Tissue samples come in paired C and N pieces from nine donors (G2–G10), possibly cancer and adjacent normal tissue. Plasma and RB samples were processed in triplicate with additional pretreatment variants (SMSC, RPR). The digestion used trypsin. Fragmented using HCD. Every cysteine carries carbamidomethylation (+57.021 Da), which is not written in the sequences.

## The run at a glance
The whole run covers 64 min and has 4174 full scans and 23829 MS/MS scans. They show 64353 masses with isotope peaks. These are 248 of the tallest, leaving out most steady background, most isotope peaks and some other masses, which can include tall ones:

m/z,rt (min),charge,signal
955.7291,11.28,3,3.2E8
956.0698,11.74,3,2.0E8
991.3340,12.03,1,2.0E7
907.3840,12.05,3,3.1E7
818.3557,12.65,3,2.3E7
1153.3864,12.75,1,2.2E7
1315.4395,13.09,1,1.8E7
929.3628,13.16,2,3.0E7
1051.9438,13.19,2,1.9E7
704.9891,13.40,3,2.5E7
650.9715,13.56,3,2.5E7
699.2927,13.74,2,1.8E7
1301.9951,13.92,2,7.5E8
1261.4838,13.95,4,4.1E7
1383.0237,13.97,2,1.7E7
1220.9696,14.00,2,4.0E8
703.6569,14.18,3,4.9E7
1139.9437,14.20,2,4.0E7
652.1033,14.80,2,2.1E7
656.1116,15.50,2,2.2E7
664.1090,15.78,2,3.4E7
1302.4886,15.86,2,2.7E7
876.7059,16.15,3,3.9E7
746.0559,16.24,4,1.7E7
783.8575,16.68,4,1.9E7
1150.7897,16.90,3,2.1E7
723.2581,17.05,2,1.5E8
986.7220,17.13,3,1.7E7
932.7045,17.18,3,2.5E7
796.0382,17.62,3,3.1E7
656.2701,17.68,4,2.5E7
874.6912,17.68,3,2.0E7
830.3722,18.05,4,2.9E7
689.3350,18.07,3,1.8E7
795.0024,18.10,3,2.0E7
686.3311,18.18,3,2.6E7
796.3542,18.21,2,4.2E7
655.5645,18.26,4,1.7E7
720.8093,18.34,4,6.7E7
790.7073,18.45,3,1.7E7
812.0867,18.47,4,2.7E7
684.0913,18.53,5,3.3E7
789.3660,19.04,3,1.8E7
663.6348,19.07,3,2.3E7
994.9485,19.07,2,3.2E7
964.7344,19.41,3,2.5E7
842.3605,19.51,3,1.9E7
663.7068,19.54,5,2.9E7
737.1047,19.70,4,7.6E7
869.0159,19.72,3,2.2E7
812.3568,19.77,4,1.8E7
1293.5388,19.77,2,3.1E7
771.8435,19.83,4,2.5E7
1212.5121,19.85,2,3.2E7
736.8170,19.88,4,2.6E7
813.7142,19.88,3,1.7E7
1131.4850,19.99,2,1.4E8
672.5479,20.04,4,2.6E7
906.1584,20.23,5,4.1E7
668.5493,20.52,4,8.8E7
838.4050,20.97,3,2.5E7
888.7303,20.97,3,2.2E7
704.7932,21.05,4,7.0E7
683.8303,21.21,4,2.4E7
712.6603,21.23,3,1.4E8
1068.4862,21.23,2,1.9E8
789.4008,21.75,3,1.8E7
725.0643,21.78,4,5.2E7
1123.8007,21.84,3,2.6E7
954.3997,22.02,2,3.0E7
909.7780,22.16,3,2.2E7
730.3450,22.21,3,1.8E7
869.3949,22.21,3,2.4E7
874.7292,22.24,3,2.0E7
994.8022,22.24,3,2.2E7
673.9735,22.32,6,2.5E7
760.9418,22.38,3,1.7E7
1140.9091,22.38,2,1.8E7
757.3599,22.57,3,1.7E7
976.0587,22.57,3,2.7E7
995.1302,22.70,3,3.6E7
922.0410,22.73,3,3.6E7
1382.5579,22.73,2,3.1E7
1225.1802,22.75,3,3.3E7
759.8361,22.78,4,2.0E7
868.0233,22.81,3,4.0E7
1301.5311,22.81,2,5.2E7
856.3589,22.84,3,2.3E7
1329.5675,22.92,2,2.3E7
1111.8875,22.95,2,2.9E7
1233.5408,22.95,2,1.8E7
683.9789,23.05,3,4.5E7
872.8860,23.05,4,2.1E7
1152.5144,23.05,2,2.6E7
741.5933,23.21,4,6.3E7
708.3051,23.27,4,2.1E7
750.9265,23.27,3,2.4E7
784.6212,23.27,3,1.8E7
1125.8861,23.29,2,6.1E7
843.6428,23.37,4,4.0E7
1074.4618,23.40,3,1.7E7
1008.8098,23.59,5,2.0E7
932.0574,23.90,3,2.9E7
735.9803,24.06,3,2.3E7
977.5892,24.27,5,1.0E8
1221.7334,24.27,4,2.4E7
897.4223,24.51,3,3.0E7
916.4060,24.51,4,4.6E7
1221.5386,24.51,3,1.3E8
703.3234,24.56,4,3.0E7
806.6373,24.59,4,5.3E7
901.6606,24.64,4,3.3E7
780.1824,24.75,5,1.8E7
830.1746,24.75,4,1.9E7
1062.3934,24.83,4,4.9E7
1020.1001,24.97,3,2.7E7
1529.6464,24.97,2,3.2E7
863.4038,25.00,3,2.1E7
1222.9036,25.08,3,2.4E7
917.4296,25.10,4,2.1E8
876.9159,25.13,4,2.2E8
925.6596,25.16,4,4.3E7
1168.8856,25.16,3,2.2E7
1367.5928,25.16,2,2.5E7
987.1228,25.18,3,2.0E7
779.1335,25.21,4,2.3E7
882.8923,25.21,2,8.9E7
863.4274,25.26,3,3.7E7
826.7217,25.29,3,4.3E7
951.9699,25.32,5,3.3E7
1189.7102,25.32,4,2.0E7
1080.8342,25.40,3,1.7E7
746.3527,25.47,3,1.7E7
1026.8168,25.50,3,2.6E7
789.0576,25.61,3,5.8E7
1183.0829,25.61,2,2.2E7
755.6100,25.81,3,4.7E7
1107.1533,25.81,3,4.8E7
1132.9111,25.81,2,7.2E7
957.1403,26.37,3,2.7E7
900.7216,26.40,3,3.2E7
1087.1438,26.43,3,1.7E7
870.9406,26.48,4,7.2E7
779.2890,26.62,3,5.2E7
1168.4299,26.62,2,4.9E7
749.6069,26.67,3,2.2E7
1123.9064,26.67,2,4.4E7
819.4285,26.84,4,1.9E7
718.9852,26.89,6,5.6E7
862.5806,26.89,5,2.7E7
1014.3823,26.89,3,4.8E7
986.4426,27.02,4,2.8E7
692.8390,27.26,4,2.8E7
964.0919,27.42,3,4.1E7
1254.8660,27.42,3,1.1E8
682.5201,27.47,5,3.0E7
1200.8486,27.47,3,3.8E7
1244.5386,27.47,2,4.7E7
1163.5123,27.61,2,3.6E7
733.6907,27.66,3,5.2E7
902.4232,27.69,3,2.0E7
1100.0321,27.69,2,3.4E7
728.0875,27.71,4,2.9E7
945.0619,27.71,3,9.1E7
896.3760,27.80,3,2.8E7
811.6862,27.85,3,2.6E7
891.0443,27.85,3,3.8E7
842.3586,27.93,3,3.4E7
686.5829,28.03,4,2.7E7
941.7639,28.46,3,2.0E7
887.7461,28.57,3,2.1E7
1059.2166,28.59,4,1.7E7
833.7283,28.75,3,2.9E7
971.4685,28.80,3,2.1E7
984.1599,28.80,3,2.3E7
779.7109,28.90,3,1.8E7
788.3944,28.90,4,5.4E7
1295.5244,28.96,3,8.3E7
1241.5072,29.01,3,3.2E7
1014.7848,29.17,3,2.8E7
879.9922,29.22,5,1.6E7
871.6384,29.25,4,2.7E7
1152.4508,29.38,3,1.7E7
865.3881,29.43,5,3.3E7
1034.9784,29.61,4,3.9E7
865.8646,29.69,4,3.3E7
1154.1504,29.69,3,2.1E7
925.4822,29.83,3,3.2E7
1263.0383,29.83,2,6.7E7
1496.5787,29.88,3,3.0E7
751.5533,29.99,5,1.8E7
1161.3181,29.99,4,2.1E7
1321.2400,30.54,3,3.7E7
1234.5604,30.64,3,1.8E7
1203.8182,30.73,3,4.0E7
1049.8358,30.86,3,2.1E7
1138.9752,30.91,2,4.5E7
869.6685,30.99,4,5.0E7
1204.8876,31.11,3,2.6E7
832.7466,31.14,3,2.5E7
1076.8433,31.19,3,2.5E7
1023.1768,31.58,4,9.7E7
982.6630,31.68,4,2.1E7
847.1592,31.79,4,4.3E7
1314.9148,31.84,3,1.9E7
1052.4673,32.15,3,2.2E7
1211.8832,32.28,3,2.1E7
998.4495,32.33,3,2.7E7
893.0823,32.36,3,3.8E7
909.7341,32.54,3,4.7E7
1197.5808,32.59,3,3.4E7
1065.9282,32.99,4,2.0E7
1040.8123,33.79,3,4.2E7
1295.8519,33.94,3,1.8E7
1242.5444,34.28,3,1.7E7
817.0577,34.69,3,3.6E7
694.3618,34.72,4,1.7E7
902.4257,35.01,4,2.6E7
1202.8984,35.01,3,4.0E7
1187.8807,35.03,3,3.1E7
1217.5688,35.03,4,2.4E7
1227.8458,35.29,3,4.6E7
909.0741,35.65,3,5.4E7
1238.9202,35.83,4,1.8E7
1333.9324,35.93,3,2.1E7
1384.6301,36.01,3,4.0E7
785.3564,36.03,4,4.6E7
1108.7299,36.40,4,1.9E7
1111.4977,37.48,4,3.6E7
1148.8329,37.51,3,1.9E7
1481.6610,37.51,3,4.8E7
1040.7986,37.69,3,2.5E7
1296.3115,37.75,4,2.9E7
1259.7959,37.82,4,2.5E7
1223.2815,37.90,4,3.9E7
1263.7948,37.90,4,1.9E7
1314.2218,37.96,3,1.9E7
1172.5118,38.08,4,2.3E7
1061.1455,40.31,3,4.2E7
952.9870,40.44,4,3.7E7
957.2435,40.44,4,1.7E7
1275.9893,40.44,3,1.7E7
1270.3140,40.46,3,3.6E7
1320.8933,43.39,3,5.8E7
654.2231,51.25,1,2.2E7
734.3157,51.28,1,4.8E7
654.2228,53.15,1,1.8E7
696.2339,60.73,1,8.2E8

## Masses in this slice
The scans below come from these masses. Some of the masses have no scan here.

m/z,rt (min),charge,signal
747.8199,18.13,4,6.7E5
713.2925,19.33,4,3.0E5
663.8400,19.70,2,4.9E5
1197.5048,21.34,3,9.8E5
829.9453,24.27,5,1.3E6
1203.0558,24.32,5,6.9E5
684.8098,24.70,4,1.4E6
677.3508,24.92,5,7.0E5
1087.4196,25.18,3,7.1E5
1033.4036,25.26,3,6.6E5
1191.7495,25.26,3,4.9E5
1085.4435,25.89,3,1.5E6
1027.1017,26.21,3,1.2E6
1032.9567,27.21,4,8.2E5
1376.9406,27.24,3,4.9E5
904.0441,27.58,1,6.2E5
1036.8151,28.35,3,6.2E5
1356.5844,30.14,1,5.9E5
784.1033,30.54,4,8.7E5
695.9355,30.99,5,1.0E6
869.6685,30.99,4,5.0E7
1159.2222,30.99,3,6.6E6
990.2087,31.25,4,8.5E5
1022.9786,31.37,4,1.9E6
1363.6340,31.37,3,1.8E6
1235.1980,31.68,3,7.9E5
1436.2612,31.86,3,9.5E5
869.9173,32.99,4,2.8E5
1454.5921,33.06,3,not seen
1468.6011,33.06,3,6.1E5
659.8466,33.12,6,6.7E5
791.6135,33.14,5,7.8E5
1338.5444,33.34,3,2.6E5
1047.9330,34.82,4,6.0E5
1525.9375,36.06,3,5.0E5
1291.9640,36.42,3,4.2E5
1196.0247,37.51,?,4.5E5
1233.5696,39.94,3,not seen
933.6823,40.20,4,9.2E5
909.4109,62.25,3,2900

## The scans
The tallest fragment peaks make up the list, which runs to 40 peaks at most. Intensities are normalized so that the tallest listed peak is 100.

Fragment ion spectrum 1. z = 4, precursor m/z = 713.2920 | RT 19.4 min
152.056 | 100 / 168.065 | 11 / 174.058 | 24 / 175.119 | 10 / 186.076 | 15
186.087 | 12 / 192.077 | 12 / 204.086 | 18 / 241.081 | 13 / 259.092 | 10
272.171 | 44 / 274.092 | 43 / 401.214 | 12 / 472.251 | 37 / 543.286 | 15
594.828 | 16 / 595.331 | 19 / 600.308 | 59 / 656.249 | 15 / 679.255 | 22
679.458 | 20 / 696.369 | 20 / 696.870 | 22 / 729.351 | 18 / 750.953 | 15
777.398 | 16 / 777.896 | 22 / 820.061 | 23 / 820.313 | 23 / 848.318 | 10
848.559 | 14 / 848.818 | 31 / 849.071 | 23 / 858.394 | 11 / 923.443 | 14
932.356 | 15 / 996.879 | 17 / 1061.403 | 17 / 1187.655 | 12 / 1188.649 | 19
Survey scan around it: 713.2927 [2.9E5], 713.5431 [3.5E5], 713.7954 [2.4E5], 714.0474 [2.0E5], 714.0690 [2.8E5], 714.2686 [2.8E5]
Top hit: GQCEDKDEEEKEEQEEEEGAAEPR 0.90
Matched peaks: y1 (175.119), b2 (186.087), y2 (272.171), y3 (401.214), y4 (472.251), y5 (543.286), y6 (600.308), y7 (729.351), b18+++ (750.953), y8 (858.394), b15++ (932.356), b16++ (996.879), b17++ (1061.403)

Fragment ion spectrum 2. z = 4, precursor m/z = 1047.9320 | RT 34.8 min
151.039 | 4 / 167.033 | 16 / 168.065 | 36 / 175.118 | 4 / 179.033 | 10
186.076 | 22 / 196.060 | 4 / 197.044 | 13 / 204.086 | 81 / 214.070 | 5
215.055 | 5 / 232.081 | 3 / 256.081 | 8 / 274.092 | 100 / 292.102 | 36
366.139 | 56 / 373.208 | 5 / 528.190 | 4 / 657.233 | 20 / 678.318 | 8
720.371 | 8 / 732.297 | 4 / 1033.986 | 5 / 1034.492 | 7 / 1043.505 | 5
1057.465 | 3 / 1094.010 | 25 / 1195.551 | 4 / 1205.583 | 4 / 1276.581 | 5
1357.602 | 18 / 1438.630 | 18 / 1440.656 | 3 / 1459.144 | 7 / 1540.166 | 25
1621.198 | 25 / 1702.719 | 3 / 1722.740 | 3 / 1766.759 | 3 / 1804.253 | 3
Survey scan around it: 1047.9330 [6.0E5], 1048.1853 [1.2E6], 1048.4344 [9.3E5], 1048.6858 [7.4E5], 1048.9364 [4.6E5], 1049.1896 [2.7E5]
Top hit: not identified

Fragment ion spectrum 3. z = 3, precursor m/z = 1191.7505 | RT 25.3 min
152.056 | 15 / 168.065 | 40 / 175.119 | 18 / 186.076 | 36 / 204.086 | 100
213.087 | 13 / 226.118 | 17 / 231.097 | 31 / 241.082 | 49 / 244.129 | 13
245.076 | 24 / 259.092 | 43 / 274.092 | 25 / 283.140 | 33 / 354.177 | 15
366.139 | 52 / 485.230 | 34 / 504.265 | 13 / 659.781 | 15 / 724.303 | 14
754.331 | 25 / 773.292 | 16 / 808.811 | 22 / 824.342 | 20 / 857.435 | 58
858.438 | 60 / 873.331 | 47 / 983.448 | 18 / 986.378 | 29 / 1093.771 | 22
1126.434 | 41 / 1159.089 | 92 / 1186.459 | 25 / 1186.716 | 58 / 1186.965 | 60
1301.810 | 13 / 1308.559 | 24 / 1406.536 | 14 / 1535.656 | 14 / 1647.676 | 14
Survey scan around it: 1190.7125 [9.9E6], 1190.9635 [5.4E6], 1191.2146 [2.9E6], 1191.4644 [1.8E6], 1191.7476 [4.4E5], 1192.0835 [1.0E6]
Top hit: RCPAPGDTQHS(+79.97)EEAEPEPS(+79.97)QEAES(+79.97)GS(+79.97)WER 0.80; or RCPAPGDT(+79.97)QHSEEAEPEPS(+79.97)QEAES(+79.97)GS(+79.97)WER 0.05
These differ only in where the modification sits.
Matched peaks for the leading candidate: y1 (175.119), internal-APG (226.118), b4 (485.230), b12-H3PO4++ (659.781), b13-H3PO4++ (724.303), b7 (754.331), b13++ (773.292), b14++ (808.811), b15-H3PO4++ (824.342), b15++ (873.331), b17++ (986.378), p-H3PO4+++ (1159.089), b15-H3PO4 (1647.676)

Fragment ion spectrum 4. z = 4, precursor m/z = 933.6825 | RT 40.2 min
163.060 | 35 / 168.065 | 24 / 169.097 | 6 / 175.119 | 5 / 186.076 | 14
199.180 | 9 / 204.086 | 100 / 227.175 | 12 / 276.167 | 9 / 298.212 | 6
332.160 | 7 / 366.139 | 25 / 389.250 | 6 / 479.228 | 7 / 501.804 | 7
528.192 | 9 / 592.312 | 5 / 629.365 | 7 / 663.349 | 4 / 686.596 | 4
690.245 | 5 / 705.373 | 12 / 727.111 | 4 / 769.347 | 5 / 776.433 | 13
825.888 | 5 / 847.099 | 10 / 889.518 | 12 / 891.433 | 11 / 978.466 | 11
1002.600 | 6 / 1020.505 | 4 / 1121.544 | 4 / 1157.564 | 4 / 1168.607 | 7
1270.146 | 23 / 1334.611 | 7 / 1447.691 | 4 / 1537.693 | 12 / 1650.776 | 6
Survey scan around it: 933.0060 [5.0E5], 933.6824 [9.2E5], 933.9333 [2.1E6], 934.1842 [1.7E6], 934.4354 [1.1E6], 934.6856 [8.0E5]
Top hit: YS(+79.97)IDGTFLAVGSHDNFIYLYVVSENGRKY(+79.97)SR via the M+1 peak 0.15; or YS(+79.97)IDGTFLAVGSHDNFIYLY(+79.97)VVSENGRKYSR via the M+1 peak 0.10; or YSIDGTFLAVGS(+79.97)HDNFIYLYVVSENGRKY(+79.97)SR via the M+1 peak 0.05; or YS(+79.97)IDGTFLAVGSHDNFIYLYVVSENGRKYS(+79.97)R via the M+1 peak 0.05
These differ only in where the modification sits.
Matched peaks for the leading candidate: y1 (175.119), y12++ (769.347), y13++ (825.888), y12 (1537.693), y13 (1650.776)

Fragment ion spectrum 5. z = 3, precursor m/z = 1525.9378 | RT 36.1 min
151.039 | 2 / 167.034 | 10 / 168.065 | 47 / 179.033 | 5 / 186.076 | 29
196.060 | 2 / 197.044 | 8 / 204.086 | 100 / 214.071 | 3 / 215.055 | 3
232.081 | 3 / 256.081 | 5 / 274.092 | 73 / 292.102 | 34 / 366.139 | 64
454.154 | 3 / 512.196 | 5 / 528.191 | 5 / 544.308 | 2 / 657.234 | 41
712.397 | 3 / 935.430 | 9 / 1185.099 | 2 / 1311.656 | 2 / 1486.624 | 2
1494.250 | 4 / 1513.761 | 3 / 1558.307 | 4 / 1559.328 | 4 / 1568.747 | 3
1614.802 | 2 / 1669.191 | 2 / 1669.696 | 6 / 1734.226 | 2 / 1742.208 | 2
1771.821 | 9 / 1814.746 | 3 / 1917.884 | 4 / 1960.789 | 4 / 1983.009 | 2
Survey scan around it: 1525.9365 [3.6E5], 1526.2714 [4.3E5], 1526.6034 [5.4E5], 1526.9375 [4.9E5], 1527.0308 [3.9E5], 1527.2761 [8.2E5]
Top hit: no confident match

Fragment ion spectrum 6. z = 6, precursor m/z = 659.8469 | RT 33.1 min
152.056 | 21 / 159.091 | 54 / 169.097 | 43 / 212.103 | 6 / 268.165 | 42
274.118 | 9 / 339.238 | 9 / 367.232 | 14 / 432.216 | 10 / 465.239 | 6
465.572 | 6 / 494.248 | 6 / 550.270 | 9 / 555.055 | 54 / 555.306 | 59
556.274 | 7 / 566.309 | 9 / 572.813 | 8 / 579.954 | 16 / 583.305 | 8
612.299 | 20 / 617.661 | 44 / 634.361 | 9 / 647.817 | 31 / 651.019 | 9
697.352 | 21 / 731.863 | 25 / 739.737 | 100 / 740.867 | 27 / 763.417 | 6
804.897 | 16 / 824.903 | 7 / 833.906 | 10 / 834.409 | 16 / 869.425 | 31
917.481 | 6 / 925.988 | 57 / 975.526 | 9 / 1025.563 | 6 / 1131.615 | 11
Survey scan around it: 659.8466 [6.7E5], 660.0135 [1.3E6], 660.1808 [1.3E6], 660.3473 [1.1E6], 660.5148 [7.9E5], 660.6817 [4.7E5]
Top hit: KINNAHTIGCNAVSWAPAVVPGSLIDHPSGQKPNYIK 0.90
Matched peaks: W immonium (159.091), internal-AP (169.097), internal-PN (212.103), internal-PAV (268.165), internal-SW (274.118), internal-PAVV (367.232), b12+++ (432.216), b13+++ (465.239), b13+++ M+1 (465.572), b14+++ (494.248), b15+++ (556.274), y10++ (566.309), b16+++ (579.954), internal-PGSLID (583.305), b11++ (612.299), y17+++ (617.661), b12++ (647.817), b13++ (697.352), b14-H2O++ (731.863), y21+++ (739.737), b14++ (740.867), y22+++ (763.417), b15-H2O++ (824.903), b15++ (833.906), b15++ M+1 (834.409), b16++ (869.425), y17-NH3++ (917.481), y17++ (925.988), y18++ (975.526), y10 (1131.615)

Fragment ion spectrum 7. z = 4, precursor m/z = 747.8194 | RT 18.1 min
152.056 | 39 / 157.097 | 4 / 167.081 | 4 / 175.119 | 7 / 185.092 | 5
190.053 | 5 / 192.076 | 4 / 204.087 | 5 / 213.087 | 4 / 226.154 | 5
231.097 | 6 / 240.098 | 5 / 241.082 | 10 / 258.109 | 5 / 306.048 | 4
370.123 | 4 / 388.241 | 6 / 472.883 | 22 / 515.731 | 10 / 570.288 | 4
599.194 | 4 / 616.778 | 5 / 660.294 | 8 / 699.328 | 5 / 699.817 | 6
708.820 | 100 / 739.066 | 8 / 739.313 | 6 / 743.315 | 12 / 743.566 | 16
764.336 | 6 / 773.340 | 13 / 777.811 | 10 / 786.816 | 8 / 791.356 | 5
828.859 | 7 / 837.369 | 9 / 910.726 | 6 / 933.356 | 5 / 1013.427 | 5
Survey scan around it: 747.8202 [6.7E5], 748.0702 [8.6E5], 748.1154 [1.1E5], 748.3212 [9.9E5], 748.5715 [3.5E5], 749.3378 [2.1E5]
Top hit: EEEDNPKGEGTEQEPSTTPEADDDGRR 0.90
Matched peaks: internal-PS-CO (157.097), internal-PS-H2O (167.081), y1 (175.119), internal-PS (185.092), internal-PK (226.154), a2 (231.097), internal-EQ-H2O (240.098), b2-H2O (241.082), internal-EQ (258.109), b3-H2O (370.123), y3 (388.241), y13+++ (472.883), y9++ (515.731), internal-PKGEGT (570.288), b5-H2O (599.194), y11++ (616.778), y12++ (660.294), y13-H2O++ (699.817), y13++ (708.820), p-H2O++++ (743.315), p-NH3++++ (743.566), y14-H2O++ (764.336), y14++ (773.340), b14-H2O++ (777.811), b14++ (786.816), y22+++ (791.356), y15-NH3++ (828.859), y15++ (837.369), y25+++ (910.726), y9-NH3 (1013.427)

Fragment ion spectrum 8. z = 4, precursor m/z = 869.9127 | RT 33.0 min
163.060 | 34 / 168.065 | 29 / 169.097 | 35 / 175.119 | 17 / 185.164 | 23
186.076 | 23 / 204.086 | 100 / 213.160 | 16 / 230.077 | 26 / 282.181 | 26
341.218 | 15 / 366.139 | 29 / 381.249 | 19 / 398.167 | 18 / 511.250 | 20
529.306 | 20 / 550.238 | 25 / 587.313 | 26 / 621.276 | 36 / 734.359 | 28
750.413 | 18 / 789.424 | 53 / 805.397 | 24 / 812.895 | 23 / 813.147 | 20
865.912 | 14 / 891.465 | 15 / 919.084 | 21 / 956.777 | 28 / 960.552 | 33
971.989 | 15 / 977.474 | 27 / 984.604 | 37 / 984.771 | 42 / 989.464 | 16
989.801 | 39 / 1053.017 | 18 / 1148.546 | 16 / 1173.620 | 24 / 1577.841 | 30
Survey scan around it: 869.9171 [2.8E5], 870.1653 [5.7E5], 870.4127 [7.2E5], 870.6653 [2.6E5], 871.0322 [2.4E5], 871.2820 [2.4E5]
Top hit: N(+0.98)NPAIVIIGNNGQIHYDHQNDGASQALASCQR 0.50; or NN(+0.98)PAIVIIGNNGQIHYDHQNDGASQALASCQR 0.40
These differ only in where the modification sits.
Matched peaks for the leading candidate: y1 (175.119), b2 (230.077), internal-PAI (282.181), internal-PAIV (381.249), b4 (398.167), b5 (511.250), y4 (550.238), y5 (621.276), y6 (734.359), y7 (805.397), b18-H2O++ (977.474), y27+++ (989.464), y27+++ M+1 (989.801), y11 (1148.546)

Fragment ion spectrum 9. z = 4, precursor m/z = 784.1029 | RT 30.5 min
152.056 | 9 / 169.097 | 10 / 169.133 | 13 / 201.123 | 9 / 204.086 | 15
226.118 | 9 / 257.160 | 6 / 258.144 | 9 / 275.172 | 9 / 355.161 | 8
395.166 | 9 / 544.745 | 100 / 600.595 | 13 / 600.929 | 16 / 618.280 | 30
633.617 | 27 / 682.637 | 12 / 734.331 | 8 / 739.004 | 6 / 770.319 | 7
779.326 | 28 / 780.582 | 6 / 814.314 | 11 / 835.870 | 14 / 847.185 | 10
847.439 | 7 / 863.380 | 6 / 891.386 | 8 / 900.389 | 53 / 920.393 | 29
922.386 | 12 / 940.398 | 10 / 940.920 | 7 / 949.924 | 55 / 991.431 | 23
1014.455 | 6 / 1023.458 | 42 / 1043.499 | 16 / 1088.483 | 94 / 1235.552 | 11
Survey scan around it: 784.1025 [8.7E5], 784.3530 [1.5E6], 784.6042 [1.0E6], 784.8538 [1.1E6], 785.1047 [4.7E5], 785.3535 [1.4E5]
Top hit: EQHTEDTVKDCVDIEVFPAGENTEDQK 0.90
Matched peaks: internal-PA (169.097), internal-TV (201.123), internal-PAG (226.118), y2-H2O (257.160), y2-NH3 (258.144), y2 (275.172), internal-PAGE (355.161), b3 (395.166), y10++ (544.745), b15+++ (600.595), b15+++ M+1 (600.929), y11++ (618.280), b16+++ (633.617), b17+++ (682.637), y6 (734.331), b13-H2O++ (770.319), b13++ (779.326), b14++ (835.870), y7 (863.380), b15-H2O++ (891.386), b15++ (900.389), y8 (920.393), b8-H2O (922.386), b8 (940.398), b16-H2O++ (940.920), b16++ (949.924), y9 (991.431), b17-H2O++ (1014.455), b17++ (1023.458), y10 (1088.483), y11 (1235.552)

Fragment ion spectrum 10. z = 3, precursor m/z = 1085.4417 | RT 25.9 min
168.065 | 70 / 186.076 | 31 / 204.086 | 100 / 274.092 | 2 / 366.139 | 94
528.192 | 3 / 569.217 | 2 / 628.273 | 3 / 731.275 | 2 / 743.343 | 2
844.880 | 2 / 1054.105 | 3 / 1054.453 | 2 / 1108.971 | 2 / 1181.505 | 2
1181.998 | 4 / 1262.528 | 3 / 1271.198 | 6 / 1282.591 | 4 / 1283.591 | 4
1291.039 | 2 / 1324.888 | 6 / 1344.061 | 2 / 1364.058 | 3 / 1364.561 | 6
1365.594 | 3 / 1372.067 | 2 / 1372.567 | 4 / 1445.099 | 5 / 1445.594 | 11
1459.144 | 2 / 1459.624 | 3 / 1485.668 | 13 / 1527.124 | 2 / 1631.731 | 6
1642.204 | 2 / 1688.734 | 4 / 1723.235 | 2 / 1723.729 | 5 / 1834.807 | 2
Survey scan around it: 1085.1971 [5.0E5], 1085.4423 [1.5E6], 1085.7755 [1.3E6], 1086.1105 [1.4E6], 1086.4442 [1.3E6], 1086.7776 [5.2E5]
Top hit: unassigned

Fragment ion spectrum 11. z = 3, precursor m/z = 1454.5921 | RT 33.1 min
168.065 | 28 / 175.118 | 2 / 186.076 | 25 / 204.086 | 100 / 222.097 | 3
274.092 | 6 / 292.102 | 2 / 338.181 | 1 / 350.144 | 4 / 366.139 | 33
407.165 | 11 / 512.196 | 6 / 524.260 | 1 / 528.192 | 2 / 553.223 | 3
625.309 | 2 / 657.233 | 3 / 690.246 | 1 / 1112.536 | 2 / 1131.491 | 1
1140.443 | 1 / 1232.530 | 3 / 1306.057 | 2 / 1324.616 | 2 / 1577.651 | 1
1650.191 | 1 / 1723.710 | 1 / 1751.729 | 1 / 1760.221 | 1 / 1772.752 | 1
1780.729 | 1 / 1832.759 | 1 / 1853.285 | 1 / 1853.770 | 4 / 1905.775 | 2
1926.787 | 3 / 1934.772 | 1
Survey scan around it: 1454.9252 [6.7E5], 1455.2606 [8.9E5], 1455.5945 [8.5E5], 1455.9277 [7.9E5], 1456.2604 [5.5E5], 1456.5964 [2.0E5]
Top hit: unidentified

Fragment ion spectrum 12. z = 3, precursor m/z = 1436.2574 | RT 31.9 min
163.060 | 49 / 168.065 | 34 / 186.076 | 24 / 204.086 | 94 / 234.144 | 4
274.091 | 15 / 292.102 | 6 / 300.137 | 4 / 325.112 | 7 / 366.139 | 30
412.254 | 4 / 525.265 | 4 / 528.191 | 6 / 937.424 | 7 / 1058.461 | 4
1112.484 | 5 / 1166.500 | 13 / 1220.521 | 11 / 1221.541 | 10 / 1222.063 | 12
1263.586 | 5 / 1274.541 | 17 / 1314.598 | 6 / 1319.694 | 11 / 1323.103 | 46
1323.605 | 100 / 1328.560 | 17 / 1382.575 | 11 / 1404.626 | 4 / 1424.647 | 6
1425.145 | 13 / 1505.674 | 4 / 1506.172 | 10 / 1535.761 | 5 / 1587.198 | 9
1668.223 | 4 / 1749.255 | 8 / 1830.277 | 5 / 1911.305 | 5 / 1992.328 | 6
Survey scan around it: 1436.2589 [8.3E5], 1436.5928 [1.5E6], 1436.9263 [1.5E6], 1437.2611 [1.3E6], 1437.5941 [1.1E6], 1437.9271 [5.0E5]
Top hit: MSVCTDNVTDLRIPEGESGFSK with an N-glycan of about 1865 Da, composition not settled 0.90
Matched peaks: oxonium HexNAc-2H2O (168.065), oxonium HexNAc-H2O (186.076), oxonium HexNAc (204.086), y2 (234.144), b3-H2O (300.137), oxonium HexHexNAc (366.139), y5 (525.265), oxonium Hex2HexNAc (528.191), y9 (937.424), y12 (1319.694), Y1++ (1323.103), Y1++ M+1 (1323.605), Y2++ (1424.647), Y2++ M+1 (1425.145), Y3++ (1505.674), Y3++ M+1 (1506.172), y14 (1535.761)

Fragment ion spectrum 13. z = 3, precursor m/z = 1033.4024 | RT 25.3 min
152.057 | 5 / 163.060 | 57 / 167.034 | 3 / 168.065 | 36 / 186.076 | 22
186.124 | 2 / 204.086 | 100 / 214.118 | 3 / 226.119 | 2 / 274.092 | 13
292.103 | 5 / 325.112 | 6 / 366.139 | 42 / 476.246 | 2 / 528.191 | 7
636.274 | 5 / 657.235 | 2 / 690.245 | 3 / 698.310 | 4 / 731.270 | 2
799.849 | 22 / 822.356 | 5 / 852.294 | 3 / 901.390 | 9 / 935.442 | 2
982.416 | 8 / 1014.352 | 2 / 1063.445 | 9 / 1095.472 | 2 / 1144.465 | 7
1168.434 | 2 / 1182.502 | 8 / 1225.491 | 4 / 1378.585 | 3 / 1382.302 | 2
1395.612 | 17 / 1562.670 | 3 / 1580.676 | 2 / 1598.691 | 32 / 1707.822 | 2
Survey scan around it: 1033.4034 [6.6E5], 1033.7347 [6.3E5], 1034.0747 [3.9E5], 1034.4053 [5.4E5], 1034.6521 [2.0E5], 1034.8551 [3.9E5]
Top hit: NVSCLWCNTNK plus an N-glycan near 1703 Da; its composition is open 0.90
Matched peaks: oxonium HexNAc-2H2O (168.065), oxonium HexNAc-H2O (186.076), a2 (186.124), oxonium HexNAc (204.086), b2 (214.118), oxonium HexHexNAc (366.139), y4 (476.246), oxonium Hex2HexNAc (528.191), y5 (636.274), Y0++ (698.310), Y1++ (799.849), y6 (822.356), Y2++ (901.390), y7 (935.442), Y3++ (982.416), Y4++ (1063.445), y8 (1095.472), Y5++ (1144.465), y9 (1182.502), Y0 (1395.612), Y1 (1598.691)

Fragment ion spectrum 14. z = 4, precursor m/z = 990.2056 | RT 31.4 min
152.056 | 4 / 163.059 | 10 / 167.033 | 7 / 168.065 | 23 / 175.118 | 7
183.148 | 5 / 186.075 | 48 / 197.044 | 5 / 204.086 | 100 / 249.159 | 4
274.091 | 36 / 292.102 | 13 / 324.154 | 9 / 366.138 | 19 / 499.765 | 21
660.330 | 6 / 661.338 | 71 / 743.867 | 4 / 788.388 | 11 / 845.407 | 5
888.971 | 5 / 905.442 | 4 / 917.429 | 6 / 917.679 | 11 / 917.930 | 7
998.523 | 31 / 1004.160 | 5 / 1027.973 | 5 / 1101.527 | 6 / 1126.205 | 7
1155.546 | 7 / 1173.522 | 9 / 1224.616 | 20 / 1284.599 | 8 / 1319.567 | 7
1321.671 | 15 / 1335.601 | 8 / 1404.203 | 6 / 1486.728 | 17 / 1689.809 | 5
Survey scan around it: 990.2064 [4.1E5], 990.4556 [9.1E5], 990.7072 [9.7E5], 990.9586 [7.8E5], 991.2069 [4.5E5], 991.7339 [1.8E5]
Top hit: no reliable match

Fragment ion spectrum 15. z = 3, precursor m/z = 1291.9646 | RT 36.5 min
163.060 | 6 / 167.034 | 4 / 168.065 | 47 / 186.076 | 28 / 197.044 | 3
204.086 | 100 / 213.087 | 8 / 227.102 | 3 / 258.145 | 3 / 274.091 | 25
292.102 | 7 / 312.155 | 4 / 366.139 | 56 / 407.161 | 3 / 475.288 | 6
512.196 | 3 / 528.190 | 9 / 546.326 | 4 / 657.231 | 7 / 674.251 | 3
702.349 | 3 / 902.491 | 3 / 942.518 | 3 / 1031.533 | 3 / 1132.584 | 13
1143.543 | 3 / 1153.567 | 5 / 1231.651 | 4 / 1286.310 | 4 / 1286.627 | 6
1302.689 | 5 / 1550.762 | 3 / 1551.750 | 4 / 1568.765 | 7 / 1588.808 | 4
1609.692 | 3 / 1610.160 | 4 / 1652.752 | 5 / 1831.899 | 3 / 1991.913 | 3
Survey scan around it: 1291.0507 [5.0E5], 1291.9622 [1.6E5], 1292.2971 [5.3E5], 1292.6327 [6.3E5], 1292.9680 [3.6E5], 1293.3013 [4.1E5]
Top hit: LPLQQHETASQTSFPDVYNEGTQAVTEENIASLQK 0.90
Matched peaks: y2-NH3 (258.145), y4 (475.288), y5 (546.326), b13-H2O++ (702.349), y8 (902.491), y9 (1031.533), y10 (1132.584), b20++ (1143.543), y21++ (1153.567), y11 (1231.651), y12 (1302.689), b14-H2O (1550.762), b14-NH3 (1551.750), b14 (1568.765), y15 (1588.808), y17 (1831.899)

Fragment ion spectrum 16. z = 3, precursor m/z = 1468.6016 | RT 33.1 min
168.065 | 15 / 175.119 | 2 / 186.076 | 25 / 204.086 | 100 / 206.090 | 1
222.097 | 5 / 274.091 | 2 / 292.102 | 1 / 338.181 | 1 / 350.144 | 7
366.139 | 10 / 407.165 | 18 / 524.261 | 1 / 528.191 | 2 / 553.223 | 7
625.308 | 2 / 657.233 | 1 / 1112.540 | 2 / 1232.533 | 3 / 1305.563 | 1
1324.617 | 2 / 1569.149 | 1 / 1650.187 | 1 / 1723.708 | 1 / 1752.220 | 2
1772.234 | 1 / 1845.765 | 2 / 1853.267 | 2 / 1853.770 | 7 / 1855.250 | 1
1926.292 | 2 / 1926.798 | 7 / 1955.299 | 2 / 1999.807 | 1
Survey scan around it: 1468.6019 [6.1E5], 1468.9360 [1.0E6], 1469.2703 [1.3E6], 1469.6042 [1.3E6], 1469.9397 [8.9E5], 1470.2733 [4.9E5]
Top hit: LGDCISEDSYPDGN(+2141.79)ITWYR via the M+1 peak 0.90
Matched peaks: oxonium HexNAc-2H2O (168.065), y1 (175.119), oxonium HexNAc-H2O (186.076), oxonium HexNAc (204.086), oxonium NeuAc-H2O (274.091), oxonium NeuAc (292.102), y2 (338.181), oxonium HexHexNAc (366.139), y3 (524.261), oxonium Hex2HexNAc (528.191), y4 (625.308), oxonium HexHexNAcNeuAc (657.233), Y1++ (1232.533), Y1+Fuc++ (1305.563)

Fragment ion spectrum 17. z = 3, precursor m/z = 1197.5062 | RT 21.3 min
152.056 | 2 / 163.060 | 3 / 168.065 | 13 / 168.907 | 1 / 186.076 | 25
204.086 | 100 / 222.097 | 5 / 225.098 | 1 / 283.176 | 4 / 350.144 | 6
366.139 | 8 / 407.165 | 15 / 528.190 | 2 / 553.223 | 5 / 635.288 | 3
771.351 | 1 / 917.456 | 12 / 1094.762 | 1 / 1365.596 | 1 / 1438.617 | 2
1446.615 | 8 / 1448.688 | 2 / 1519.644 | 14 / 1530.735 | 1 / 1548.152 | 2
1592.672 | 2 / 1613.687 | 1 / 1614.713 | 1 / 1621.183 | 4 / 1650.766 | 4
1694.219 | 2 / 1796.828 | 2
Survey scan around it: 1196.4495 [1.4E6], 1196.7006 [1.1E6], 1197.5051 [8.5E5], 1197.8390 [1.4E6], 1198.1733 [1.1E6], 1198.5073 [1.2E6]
Top hit: not identified

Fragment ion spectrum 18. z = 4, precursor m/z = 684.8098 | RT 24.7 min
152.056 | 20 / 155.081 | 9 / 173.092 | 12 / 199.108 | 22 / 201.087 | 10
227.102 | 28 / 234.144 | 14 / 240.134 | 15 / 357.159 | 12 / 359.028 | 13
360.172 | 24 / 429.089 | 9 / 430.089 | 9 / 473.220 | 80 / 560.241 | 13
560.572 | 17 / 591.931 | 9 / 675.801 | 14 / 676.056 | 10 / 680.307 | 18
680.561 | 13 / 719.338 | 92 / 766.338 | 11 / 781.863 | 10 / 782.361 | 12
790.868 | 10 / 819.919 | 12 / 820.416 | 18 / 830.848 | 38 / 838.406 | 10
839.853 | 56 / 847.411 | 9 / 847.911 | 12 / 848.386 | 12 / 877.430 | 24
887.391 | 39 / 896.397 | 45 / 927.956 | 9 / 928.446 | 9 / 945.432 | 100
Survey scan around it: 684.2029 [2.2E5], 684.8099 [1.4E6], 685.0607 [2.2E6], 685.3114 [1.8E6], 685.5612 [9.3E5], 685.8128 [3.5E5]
Top hit: EAEKS(+79.97)GEATDGARPQALPEPMQESK 0.80
Matched peaks: a2 (173.092), internal-PE-CO (199.108), b2 (201.087), internal-PE (227.102), y2 (234.144), b7-H3PO4++ (357.159), y6++ (360.172), y8++ (473.220), b16+++ (560.241), b16+++ M+1 (560.572), p-H2O++++ (680.307), p-H2O++++ M+1 (680.561), y6 (719.338), b16-H3PO4++ (790.868), y15++ (819.919), y15++ M+1 (820.416), b16-H2O++ (830.848), b16++ (839.853), b17-H3PO4++ (847.411), b17-H3PO4++ M+1 (847.911), y7 (848.386), y16++ (877.430), b17-H2O++ (887.391), b17++ (896.397), y17++ (927.956), y8 (945.432)

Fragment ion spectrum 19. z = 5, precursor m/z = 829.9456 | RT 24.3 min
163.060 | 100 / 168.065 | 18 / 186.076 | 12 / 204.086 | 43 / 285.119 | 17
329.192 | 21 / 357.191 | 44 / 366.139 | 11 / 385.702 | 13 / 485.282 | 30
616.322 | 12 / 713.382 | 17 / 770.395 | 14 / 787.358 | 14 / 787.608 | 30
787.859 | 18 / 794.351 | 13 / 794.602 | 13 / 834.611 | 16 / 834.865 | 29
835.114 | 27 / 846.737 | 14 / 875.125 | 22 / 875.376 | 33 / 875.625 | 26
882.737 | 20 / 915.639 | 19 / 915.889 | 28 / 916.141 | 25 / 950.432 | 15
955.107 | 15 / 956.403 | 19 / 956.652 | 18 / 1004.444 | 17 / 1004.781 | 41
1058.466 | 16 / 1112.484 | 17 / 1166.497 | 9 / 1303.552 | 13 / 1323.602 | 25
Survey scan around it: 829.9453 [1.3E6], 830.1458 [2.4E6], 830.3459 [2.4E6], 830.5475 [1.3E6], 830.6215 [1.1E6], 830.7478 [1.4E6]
Top hit: no confident match

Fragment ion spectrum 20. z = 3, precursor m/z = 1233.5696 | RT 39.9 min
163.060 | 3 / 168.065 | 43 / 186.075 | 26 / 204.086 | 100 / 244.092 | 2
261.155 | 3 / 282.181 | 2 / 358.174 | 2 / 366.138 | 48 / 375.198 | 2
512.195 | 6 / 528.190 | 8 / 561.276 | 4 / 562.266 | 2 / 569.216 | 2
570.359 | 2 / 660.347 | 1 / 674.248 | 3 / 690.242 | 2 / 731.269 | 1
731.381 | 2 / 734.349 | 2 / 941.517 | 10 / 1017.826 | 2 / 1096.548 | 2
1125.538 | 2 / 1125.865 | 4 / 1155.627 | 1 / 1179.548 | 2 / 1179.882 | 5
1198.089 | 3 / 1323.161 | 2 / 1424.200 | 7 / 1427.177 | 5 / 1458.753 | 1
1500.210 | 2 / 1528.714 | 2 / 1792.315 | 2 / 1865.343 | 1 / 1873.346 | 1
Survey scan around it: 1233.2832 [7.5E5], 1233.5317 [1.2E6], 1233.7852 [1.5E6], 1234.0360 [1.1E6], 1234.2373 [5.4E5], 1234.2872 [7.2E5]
Top hit: unknown

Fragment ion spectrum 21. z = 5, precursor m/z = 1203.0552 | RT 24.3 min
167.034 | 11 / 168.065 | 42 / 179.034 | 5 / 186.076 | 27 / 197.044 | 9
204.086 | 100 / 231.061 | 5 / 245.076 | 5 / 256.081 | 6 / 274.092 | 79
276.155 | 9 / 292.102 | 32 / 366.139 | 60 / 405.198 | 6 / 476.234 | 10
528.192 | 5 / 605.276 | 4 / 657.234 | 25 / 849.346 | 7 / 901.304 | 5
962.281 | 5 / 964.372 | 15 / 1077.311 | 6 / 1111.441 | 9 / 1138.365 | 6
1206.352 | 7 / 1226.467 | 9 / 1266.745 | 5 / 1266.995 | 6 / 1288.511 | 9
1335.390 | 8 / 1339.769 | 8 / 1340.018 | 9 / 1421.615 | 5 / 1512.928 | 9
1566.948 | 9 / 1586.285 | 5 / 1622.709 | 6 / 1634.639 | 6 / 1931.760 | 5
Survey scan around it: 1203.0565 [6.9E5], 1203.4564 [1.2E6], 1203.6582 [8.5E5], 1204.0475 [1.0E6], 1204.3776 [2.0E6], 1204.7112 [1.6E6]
Top hit: no confident match

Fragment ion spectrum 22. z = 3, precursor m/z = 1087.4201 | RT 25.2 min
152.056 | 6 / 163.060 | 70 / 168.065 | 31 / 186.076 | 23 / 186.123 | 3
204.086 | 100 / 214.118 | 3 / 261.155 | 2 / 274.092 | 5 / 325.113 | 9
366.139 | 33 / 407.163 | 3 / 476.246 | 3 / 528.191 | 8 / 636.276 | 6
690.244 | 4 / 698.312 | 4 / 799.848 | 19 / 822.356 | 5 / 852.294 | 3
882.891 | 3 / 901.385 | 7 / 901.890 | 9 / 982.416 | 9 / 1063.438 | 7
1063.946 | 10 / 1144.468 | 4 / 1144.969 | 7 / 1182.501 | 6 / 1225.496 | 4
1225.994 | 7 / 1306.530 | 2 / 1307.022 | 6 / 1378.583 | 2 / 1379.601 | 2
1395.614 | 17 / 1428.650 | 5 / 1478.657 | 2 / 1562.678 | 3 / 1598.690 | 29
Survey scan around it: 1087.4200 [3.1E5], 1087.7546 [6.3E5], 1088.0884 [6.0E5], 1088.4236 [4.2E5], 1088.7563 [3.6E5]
Top hit: NVSCLWCNTNK carrying about 1865 Da of N-glycan of unsettled composition 0.90
Matched peaks: oxonium HexNAc-2H2O (168.065), oxonium HexNAc-H2O (186.076), a2 (186.123), oxonium HexNAc (204.086), b2 (214.118), y2 (261.155), oxonium HexHexNAc (366.139), y4 (476.246), oxonium Hex2HexNAc (528.191), y5 (636.276), Y0++ (698.312), Y1++ (799.848), y6 (822.356), Y2++ (901.385), Y2++ M+1 (901.890), Y3++ (982.416), Y4++ (1063.438), Y4++ M+1 (1063.946), Y5++ (1144.468), Y5++ M+1 (1144.969), y9 (1182.501), Y0 (1395.614), Y1 (1598.690)

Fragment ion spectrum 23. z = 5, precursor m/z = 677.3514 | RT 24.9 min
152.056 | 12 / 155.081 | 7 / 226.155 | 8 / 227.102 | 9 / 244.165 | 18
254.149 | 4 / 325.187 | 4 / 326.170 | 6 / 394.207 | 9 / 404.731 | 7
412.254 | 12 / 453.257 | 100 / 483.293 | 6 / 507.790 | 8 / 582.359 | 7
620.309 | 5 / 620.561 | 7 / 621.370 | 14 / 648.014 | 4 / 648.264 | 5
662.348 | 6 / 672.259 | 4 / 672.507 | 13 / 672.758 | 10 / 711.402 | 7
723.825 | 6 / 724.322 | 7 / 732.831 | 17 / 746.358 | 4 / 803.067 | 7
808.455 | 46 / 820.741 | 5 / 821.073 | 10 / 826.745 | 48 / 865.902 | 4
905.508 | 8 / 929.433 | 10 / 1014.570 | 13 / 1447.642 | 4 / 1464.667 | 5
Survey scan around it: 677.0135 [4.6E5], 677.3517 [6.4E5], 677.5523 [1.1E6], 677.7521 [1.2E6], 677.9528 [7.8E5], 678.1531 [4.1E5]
Top hit: QEQHEEEKTPEVPPAQPKPGVAAPPEVAPAPK 0.90
Matched peaks: internal-PG (155.081), y2-H2O (226.155), internal-PE (227.102), y2 (244.165), internal-PGV (254.149), internal-PGVA (325.187), internal-PEV (326.170), internal-PPAQ (394.207), y8++ (404.731), y4 (412.254), y9++ (453.257), y5 (483.293), y6 (582.359), y7 (711.402), b12-H2O++ (723.825), b12-NH3++ (724.322), b12++ (732.831), b20+++ (746.358), b22+++ (803.067), y8 (808.455), b23+++ (826.745), y9 (905.508), b16++ (929.433), b12-NH3 (1447.642), b12 (1464.667)

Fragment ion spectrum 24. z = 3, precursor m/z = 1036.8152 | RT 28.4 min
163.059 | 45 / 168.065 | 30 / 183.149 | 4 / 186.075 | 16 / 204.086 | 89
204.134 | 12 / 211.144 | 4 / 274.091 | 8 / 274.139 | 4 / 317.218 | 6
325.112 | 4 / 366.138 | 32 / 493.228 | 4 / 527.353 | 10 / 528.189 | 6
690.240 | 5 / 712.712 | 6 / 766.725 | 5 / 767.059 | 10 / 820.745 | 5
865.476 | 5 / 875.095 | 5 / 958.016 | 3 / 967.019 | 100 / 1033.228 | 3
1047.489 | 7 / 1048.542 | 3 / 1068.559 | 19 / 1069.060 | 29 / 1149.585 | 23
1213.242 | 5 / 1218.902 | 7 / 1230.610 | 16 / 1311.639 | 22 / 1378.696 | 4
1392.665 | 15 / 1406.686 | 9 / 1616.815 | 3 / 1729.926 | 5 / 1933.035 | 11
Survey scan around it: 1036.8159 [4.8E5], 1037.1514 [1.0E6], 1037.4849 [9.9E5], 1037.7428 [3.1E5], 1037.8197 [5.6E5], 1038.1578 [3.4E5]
Top hit: RGVFITN(+1378.48)ETGQPLIGK 0.90
Matched peaks: oxonium HexNAc-2H2O (168.065), internal-PL-CO (183.149), oxonium HexNAc-H2O (186.075), oxonium HexNAc (204.086), y2 (204.134), internal-PL (211.144), y3 (317.218), oxonium HexHexNAc (366.138), y5 (527.353), oxonium Hex2HexNAc (528.189), Y2+++ (712.712), Y3+++ (766.725), Y3+++ M+1 (767.059), Y4+++ (820.745), Y0++ (865.476), Y1++ (967.019), Y2++ (1068.559), Y2++ M+1 (1069.060), Y3++ (1149.585), Y4++ (1230.610), Y5++ (1311.639), Y0 (1729.926), Y1 (1933.035)

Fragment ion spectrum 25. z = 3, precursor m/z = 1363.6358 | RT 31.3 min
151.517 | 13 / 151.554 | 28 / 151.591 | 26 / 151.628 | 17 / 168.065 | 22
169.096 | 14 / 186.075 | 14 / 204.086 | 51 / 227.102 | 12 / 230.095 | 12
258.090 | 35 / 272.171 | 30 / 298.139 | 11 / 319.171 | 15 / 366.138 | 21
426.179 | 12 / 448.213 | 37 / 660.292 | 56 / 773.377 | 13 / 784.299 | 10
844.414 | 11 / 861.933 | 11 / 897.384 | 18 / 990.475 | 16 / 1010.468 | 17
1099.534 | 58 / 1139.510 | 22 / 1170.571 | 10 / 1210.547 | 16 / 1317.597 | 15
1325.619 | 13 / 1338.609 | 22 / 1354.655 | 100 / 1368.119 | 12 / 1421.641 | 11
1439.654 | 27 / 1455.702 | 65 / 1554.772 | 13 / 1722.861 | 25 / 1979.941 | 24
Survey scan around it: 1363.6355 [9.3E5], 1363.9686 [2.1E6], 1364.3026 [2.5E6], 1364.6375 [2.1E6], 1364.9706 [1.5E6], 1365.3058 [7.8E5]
Top hit: SSPCHSQLLEAQTPEASQASPCPAVTPSAPSAALPDEGSR 0.90
Matched peaks: internal-PA (169.096), internal-PE (227.102), internal-PC-CO (230.095), internal-PC (258.090), internal-PEA (298.139), y3 (319.171), internal-PCPA (426.179), y4 (448.213), y6 (660.292), y7 (773.377), b7 (784.299), y8 (844.414), y18++ (861.933), b8 (897.384), y20++ (990.475), b9 (1010.468), y11 (1099.534), b10 (1139.510), y12 (1170.571), b11 (1210.547), b25++ (1317.597), y27++ (1325.619), b12 (1338.609), y14 (1354.655), b26++ (1368.119), b13-H2O (1421.641), b13 (1439.654), y15 (1455.702), y16 (1554.772), y18 (1722.861), y20 (1979.941)

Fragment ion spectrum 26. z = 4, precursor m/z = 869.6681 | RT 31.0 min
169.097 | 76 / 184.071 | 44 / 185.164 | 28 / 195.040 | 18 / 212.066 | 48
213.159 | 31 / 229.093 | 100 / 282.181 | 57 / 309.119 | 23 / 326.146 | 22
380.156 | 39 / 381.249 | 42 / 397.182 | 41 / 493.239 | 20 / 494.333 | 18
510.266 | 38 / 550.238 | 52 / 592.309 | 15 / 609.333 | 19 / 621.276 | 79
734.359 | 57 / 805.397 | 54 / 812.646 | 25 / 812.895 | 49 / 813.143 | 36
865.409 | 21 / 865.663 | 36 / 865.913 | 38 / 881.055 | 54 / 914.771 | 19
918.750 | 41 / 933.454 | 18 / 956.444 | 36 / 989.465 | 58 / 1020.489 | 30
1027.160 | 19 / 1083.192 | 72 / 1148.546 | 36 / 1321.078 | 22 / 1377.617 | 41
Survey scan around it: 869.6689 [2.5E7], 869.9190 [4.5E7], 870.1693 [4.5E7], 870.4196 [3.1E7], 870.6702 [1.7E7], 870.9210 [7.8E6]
Top hit: NNPAIVIIGNNGQIHYDHQNDGASQALASCQR 0.90
Matched peaks: internal-PA (169.097), internal-IV-CO (185.164), b2-NH3 (212.066), internal-IV (213.159), b2 (229.093), internal-PAI (282.181), b3-NH3 (309.119), b3 (326.146), b4-NH3 (380.156), internal-PAIV (381.249), b4 (397.182), b5-NH3 (493.239), internal-PAIVI (494.333), b5 (510.266), y4 (550.238), b6-NH3 (592.309), b6 (609.333), y5 (621.276), y6 (734.359), y7 (805.397), y30++++ (812.646), y30++++ M+1 (812.895), y30++++ M+2 (813.143), p-NH3++++ (865.409), p-NH3++++ M+1 (865.663), p-NH3++++ M+2 (865.913), y24+++ (881.055), b26+++ (914.771), y25+++ (918.750), y8 (933.454), y26+++ (956.444), y27+++ (989.465), y9 (1020.489), y28+++ (1027.160), y30+++ (1083.192), y11 (1148.546), y24++ (1321.078), y13 (1377.617)

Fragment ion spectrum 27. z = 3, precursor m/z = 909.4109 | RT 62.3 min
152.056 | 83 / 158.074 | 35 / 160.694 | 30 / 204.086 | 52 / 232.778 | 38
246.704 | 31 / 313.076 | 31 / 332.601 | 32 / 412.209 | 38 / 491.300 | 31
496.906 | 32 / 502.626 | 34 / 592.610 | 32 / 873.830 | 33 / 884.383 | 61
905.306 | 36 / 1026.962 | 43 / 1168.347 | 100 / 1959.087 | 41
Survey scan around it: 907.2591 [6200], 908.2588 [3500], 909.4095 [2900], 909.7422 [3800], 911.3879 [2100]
Top hit: none found

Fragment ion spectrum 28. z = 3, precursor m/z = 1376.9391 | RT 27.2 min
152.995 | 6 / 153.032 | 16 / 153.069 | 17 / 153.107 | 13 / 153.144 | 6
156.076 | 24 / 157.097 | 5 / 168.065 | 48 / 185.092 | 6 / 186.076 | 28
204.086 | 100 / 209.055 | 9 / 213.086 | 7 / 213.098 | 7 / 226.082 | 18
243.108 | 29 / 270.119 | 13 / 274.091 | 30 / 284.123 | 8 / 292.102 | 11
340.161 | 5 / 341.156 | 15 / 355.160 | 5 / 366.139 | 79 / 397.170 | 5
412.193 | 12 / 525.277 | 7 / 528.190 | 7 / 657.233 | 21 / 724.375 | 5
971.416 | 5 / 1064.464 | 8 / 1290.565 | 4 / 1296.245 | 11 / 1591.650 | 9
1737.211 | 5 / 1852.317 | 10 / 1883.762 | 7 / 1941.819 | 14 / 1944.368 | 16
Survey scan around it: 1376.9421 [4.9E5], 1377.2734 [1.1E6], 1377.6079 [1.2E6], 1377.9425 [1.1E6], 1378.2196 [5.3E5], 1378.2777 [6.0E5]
Top hit: NQPSPDAAASQTQTSPAHPSVDPCTEESEEQQAQLAAGGH 0.90
Matched peaks: y1 (156.076), y2 (213.098), b2-NH3 (226.082), b2 (243.108), y3 (270.119), internal-PDA (284.123), b3 (340.161), y4 (341.156), internal-PDAA (355.160), internal-PSPD (397.170), y5 (412.193), y6 (525.277), y8 (724.375), y18++ (971.416), y38+++ (1296.245), y18 (1941.819)

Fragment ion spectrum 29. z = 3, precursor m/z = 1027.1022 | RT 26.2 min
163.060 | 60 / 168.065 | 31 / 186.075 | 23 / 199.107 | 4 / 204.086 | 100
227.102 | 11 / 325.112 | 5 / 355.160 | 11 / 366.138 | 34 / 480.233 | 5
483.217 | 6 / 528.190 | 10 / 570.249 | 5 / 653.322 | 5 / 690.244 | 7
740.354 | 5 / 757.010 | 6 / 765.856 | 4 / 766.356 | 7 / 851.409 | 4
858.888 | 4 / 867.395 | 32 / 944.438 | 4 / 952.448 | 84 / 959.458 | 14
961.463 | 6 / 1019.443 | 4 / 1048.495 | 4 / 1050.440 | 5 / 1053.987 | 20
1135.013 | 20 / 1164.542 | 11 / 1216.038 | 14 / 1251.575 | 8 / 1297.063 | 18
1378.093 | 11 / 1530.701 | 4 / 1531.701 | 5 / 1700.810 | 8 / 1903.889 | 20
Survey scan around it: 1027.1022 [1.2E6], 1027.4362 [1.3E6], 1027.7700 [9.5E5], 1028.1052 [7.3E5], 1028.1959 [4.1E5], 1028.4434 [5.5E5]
Top hit: GLPEQQSPELEN(+1378.48)MTK 0.90
Matched peaks: oxonium HexNAc-2H2O (168.065), oxonium HexNAc-H2O (186.075), internal-PE-CO (199.107), oxonium HexNAc (204.086), internal-PE (227.102), internal-PEQ (355.160), oxonium HexHexNAc (366.138), internal-PEQQ (483.217), oxonium Hex2HexNAc (528.190), internal-PEQQS (570.249), b6 (653.322), b7 (740.354), Y3+++ (757.010), y13++ (765.856), y13++ M+1 (766.356), y8-NH3 (944.438), Y1++ (952.448), y8 (961.463), y9 (1048.495), Y2++ (1053.987), Y3++ (1135.013), Y4++ (1216.038), Y5++ (1297.063), y13 (1530.701), y13 M+1 (1531.701), Y0 (1700.810), Y1 (1903.889)

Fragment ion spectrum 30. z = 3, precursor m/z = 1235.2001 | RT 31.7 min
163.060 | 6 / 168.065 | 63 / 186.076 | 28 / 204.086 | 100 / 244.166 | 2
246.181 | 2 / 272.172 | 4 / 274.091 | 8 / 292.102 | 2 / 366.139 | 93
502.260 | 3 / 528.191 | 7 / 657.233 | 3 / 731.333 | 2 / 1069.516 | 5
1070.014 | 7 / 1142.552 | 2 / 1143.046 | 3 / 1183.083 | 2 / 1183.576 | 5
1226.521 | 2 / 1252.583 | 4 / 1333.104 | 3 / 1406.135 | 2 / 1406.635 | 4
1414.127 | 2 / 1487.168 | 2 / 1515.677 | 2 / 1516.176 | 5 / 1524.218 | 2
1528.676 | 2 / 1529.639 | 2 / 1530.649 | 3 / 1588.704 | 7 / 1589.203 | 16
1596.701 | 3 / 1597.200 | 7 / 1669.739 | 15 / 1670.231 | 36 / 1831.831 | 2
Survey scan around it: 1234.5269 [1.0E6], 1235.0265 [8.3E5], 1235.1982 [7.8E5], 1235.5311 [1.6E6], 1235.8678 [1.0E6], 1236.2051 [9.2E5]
Top hit: no reliable match

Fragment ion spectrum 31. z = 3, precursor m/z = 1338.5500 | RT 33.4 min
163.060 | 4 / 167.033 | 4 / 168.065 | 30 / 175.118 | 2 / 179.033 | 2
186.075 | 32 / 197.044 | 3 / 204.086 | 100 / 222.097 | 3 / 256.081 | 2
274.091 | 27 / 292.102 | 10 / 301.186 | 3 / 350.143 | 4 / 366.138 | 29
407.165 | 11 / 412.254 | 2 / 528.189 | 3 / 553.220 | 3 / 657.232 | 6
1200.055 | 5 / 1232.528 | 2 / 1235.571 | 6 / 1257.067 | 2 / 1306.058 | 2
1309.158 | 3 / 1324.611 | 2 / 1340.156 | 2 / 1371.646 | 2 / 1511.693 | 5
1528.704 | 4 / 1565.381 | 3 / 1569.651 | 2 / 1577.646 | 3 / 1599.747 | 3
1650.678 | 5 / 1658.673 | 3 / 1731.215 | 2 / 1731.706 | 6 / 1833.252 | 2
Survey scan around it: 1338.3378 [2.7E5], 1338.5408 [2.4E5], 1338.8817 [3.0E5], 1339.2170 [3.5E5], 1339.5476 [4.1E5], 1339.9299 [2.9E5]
Top hit: unassigned

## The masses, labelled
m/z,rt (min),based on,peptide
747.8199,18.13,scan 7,EEEDNPKGEGTEQEPSTTPEADDDGRR
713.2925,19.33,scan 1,GQCEDKDEEEKEEQEEEEGAAEPR
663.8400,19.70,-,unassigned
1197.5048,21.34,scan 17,unassigned
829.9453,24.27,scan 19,unassigned
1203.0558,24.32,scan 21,unassigned
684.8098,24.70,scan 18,EAEKS(+79.97)GEATDGARPQALPEPMQESK (uncertain)
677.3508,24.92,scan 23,QEQHEEEKTPEVPPAQPKPGVAAPPEVAPAPK
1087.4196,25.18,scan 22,"NVSCLWCNTNK, glycosylated (about 1865 Da of glycan, composition uncertain)"
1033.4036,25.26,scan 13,NVSCLWCNTNK carrying about 1703 Da of N-glycan of unsettled composition
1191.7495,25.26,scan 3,RCPAPGDTQHS(+79.97)EEAEPEPS(+79.97)QEAES(+79.97)GS(+79.97)WER (site uncertain)
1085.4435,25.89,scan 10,unassigned
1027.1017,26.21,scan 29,GLPEQQSPELEN(+1378.48)MTK
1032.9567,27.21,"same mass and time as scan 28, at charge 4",NQPSPDAAASQTQTSPAHPSVDPCTEESEEQQAQLAAGGH
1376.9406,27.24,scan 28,NQPSPDAAASQTQTSPAHPSVDPCTEESEEQQAQLAAGGH
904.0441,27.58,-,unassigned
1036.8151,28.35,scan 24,RGVFITN(+1378.48)ETGQPLIGK
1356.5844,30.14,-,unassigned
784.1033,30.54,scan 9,EQHTEDTVKDCVDIEVFPAGENTEDQK
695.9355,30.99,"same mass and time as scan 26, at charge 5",NNPAIVIIGNNGQIHYDHQNDGASQALASCQR
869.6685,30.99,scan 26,NNPAIVIIGNNGQIHYDHQNDGASQALASCQR
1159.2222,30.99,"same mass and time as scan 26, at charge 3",NNPAIVIIGNNGQIHYDHQNDGASQALASCQR
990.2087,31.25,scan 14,unassigned
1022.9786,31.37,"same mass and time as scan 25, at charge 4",SSPCHSQLLEAQTPEASQASPCPAVTPSAPSAALPDEGSR
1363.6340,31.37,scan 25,SSPCHSQLLEAQTPEASQASPCPAVTPSAPSAALPDEGSR
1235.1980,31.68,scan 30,unassigned
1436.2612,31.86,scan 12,MSVCTDNVTDLRIPEGESGFSK plus an N-glycan near 1865 Da; its composition is open
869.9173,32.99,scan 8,N(+0.98)NPAIVIIGNNGQIHYDHQNDGASQALASCQR (site uncertain)
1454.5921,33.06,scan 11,unassigned
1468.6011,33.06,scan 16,LGDCISEDSYPDGN(+2141.79)ITWYR via the M+1 peak
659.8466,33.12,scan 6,KINNAHTIGCNAVSWAPAVVPGSLIDHPSGQKPNYIK
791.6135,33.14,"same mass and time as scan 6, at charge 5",KINNAHTIGCNAVSWAPAVVPGSLIDHPSGQKPNYIK
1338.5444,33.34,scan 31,unassigned
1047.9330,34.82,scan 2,unassigned
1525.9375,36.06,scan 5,unassigned
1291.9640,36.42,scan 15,LPLQQHETASQTSFPDVYNEGTQAVTEENIASLQK
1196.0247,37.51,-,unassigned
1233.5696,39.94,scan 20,unassigned
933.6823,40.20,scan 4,YS(+79.97)IDGTFLAVGSHDNFIYLYVVSENGRKY(+79.97)SR via the M+1 peak (only a guess)
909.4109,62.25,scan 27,unassigned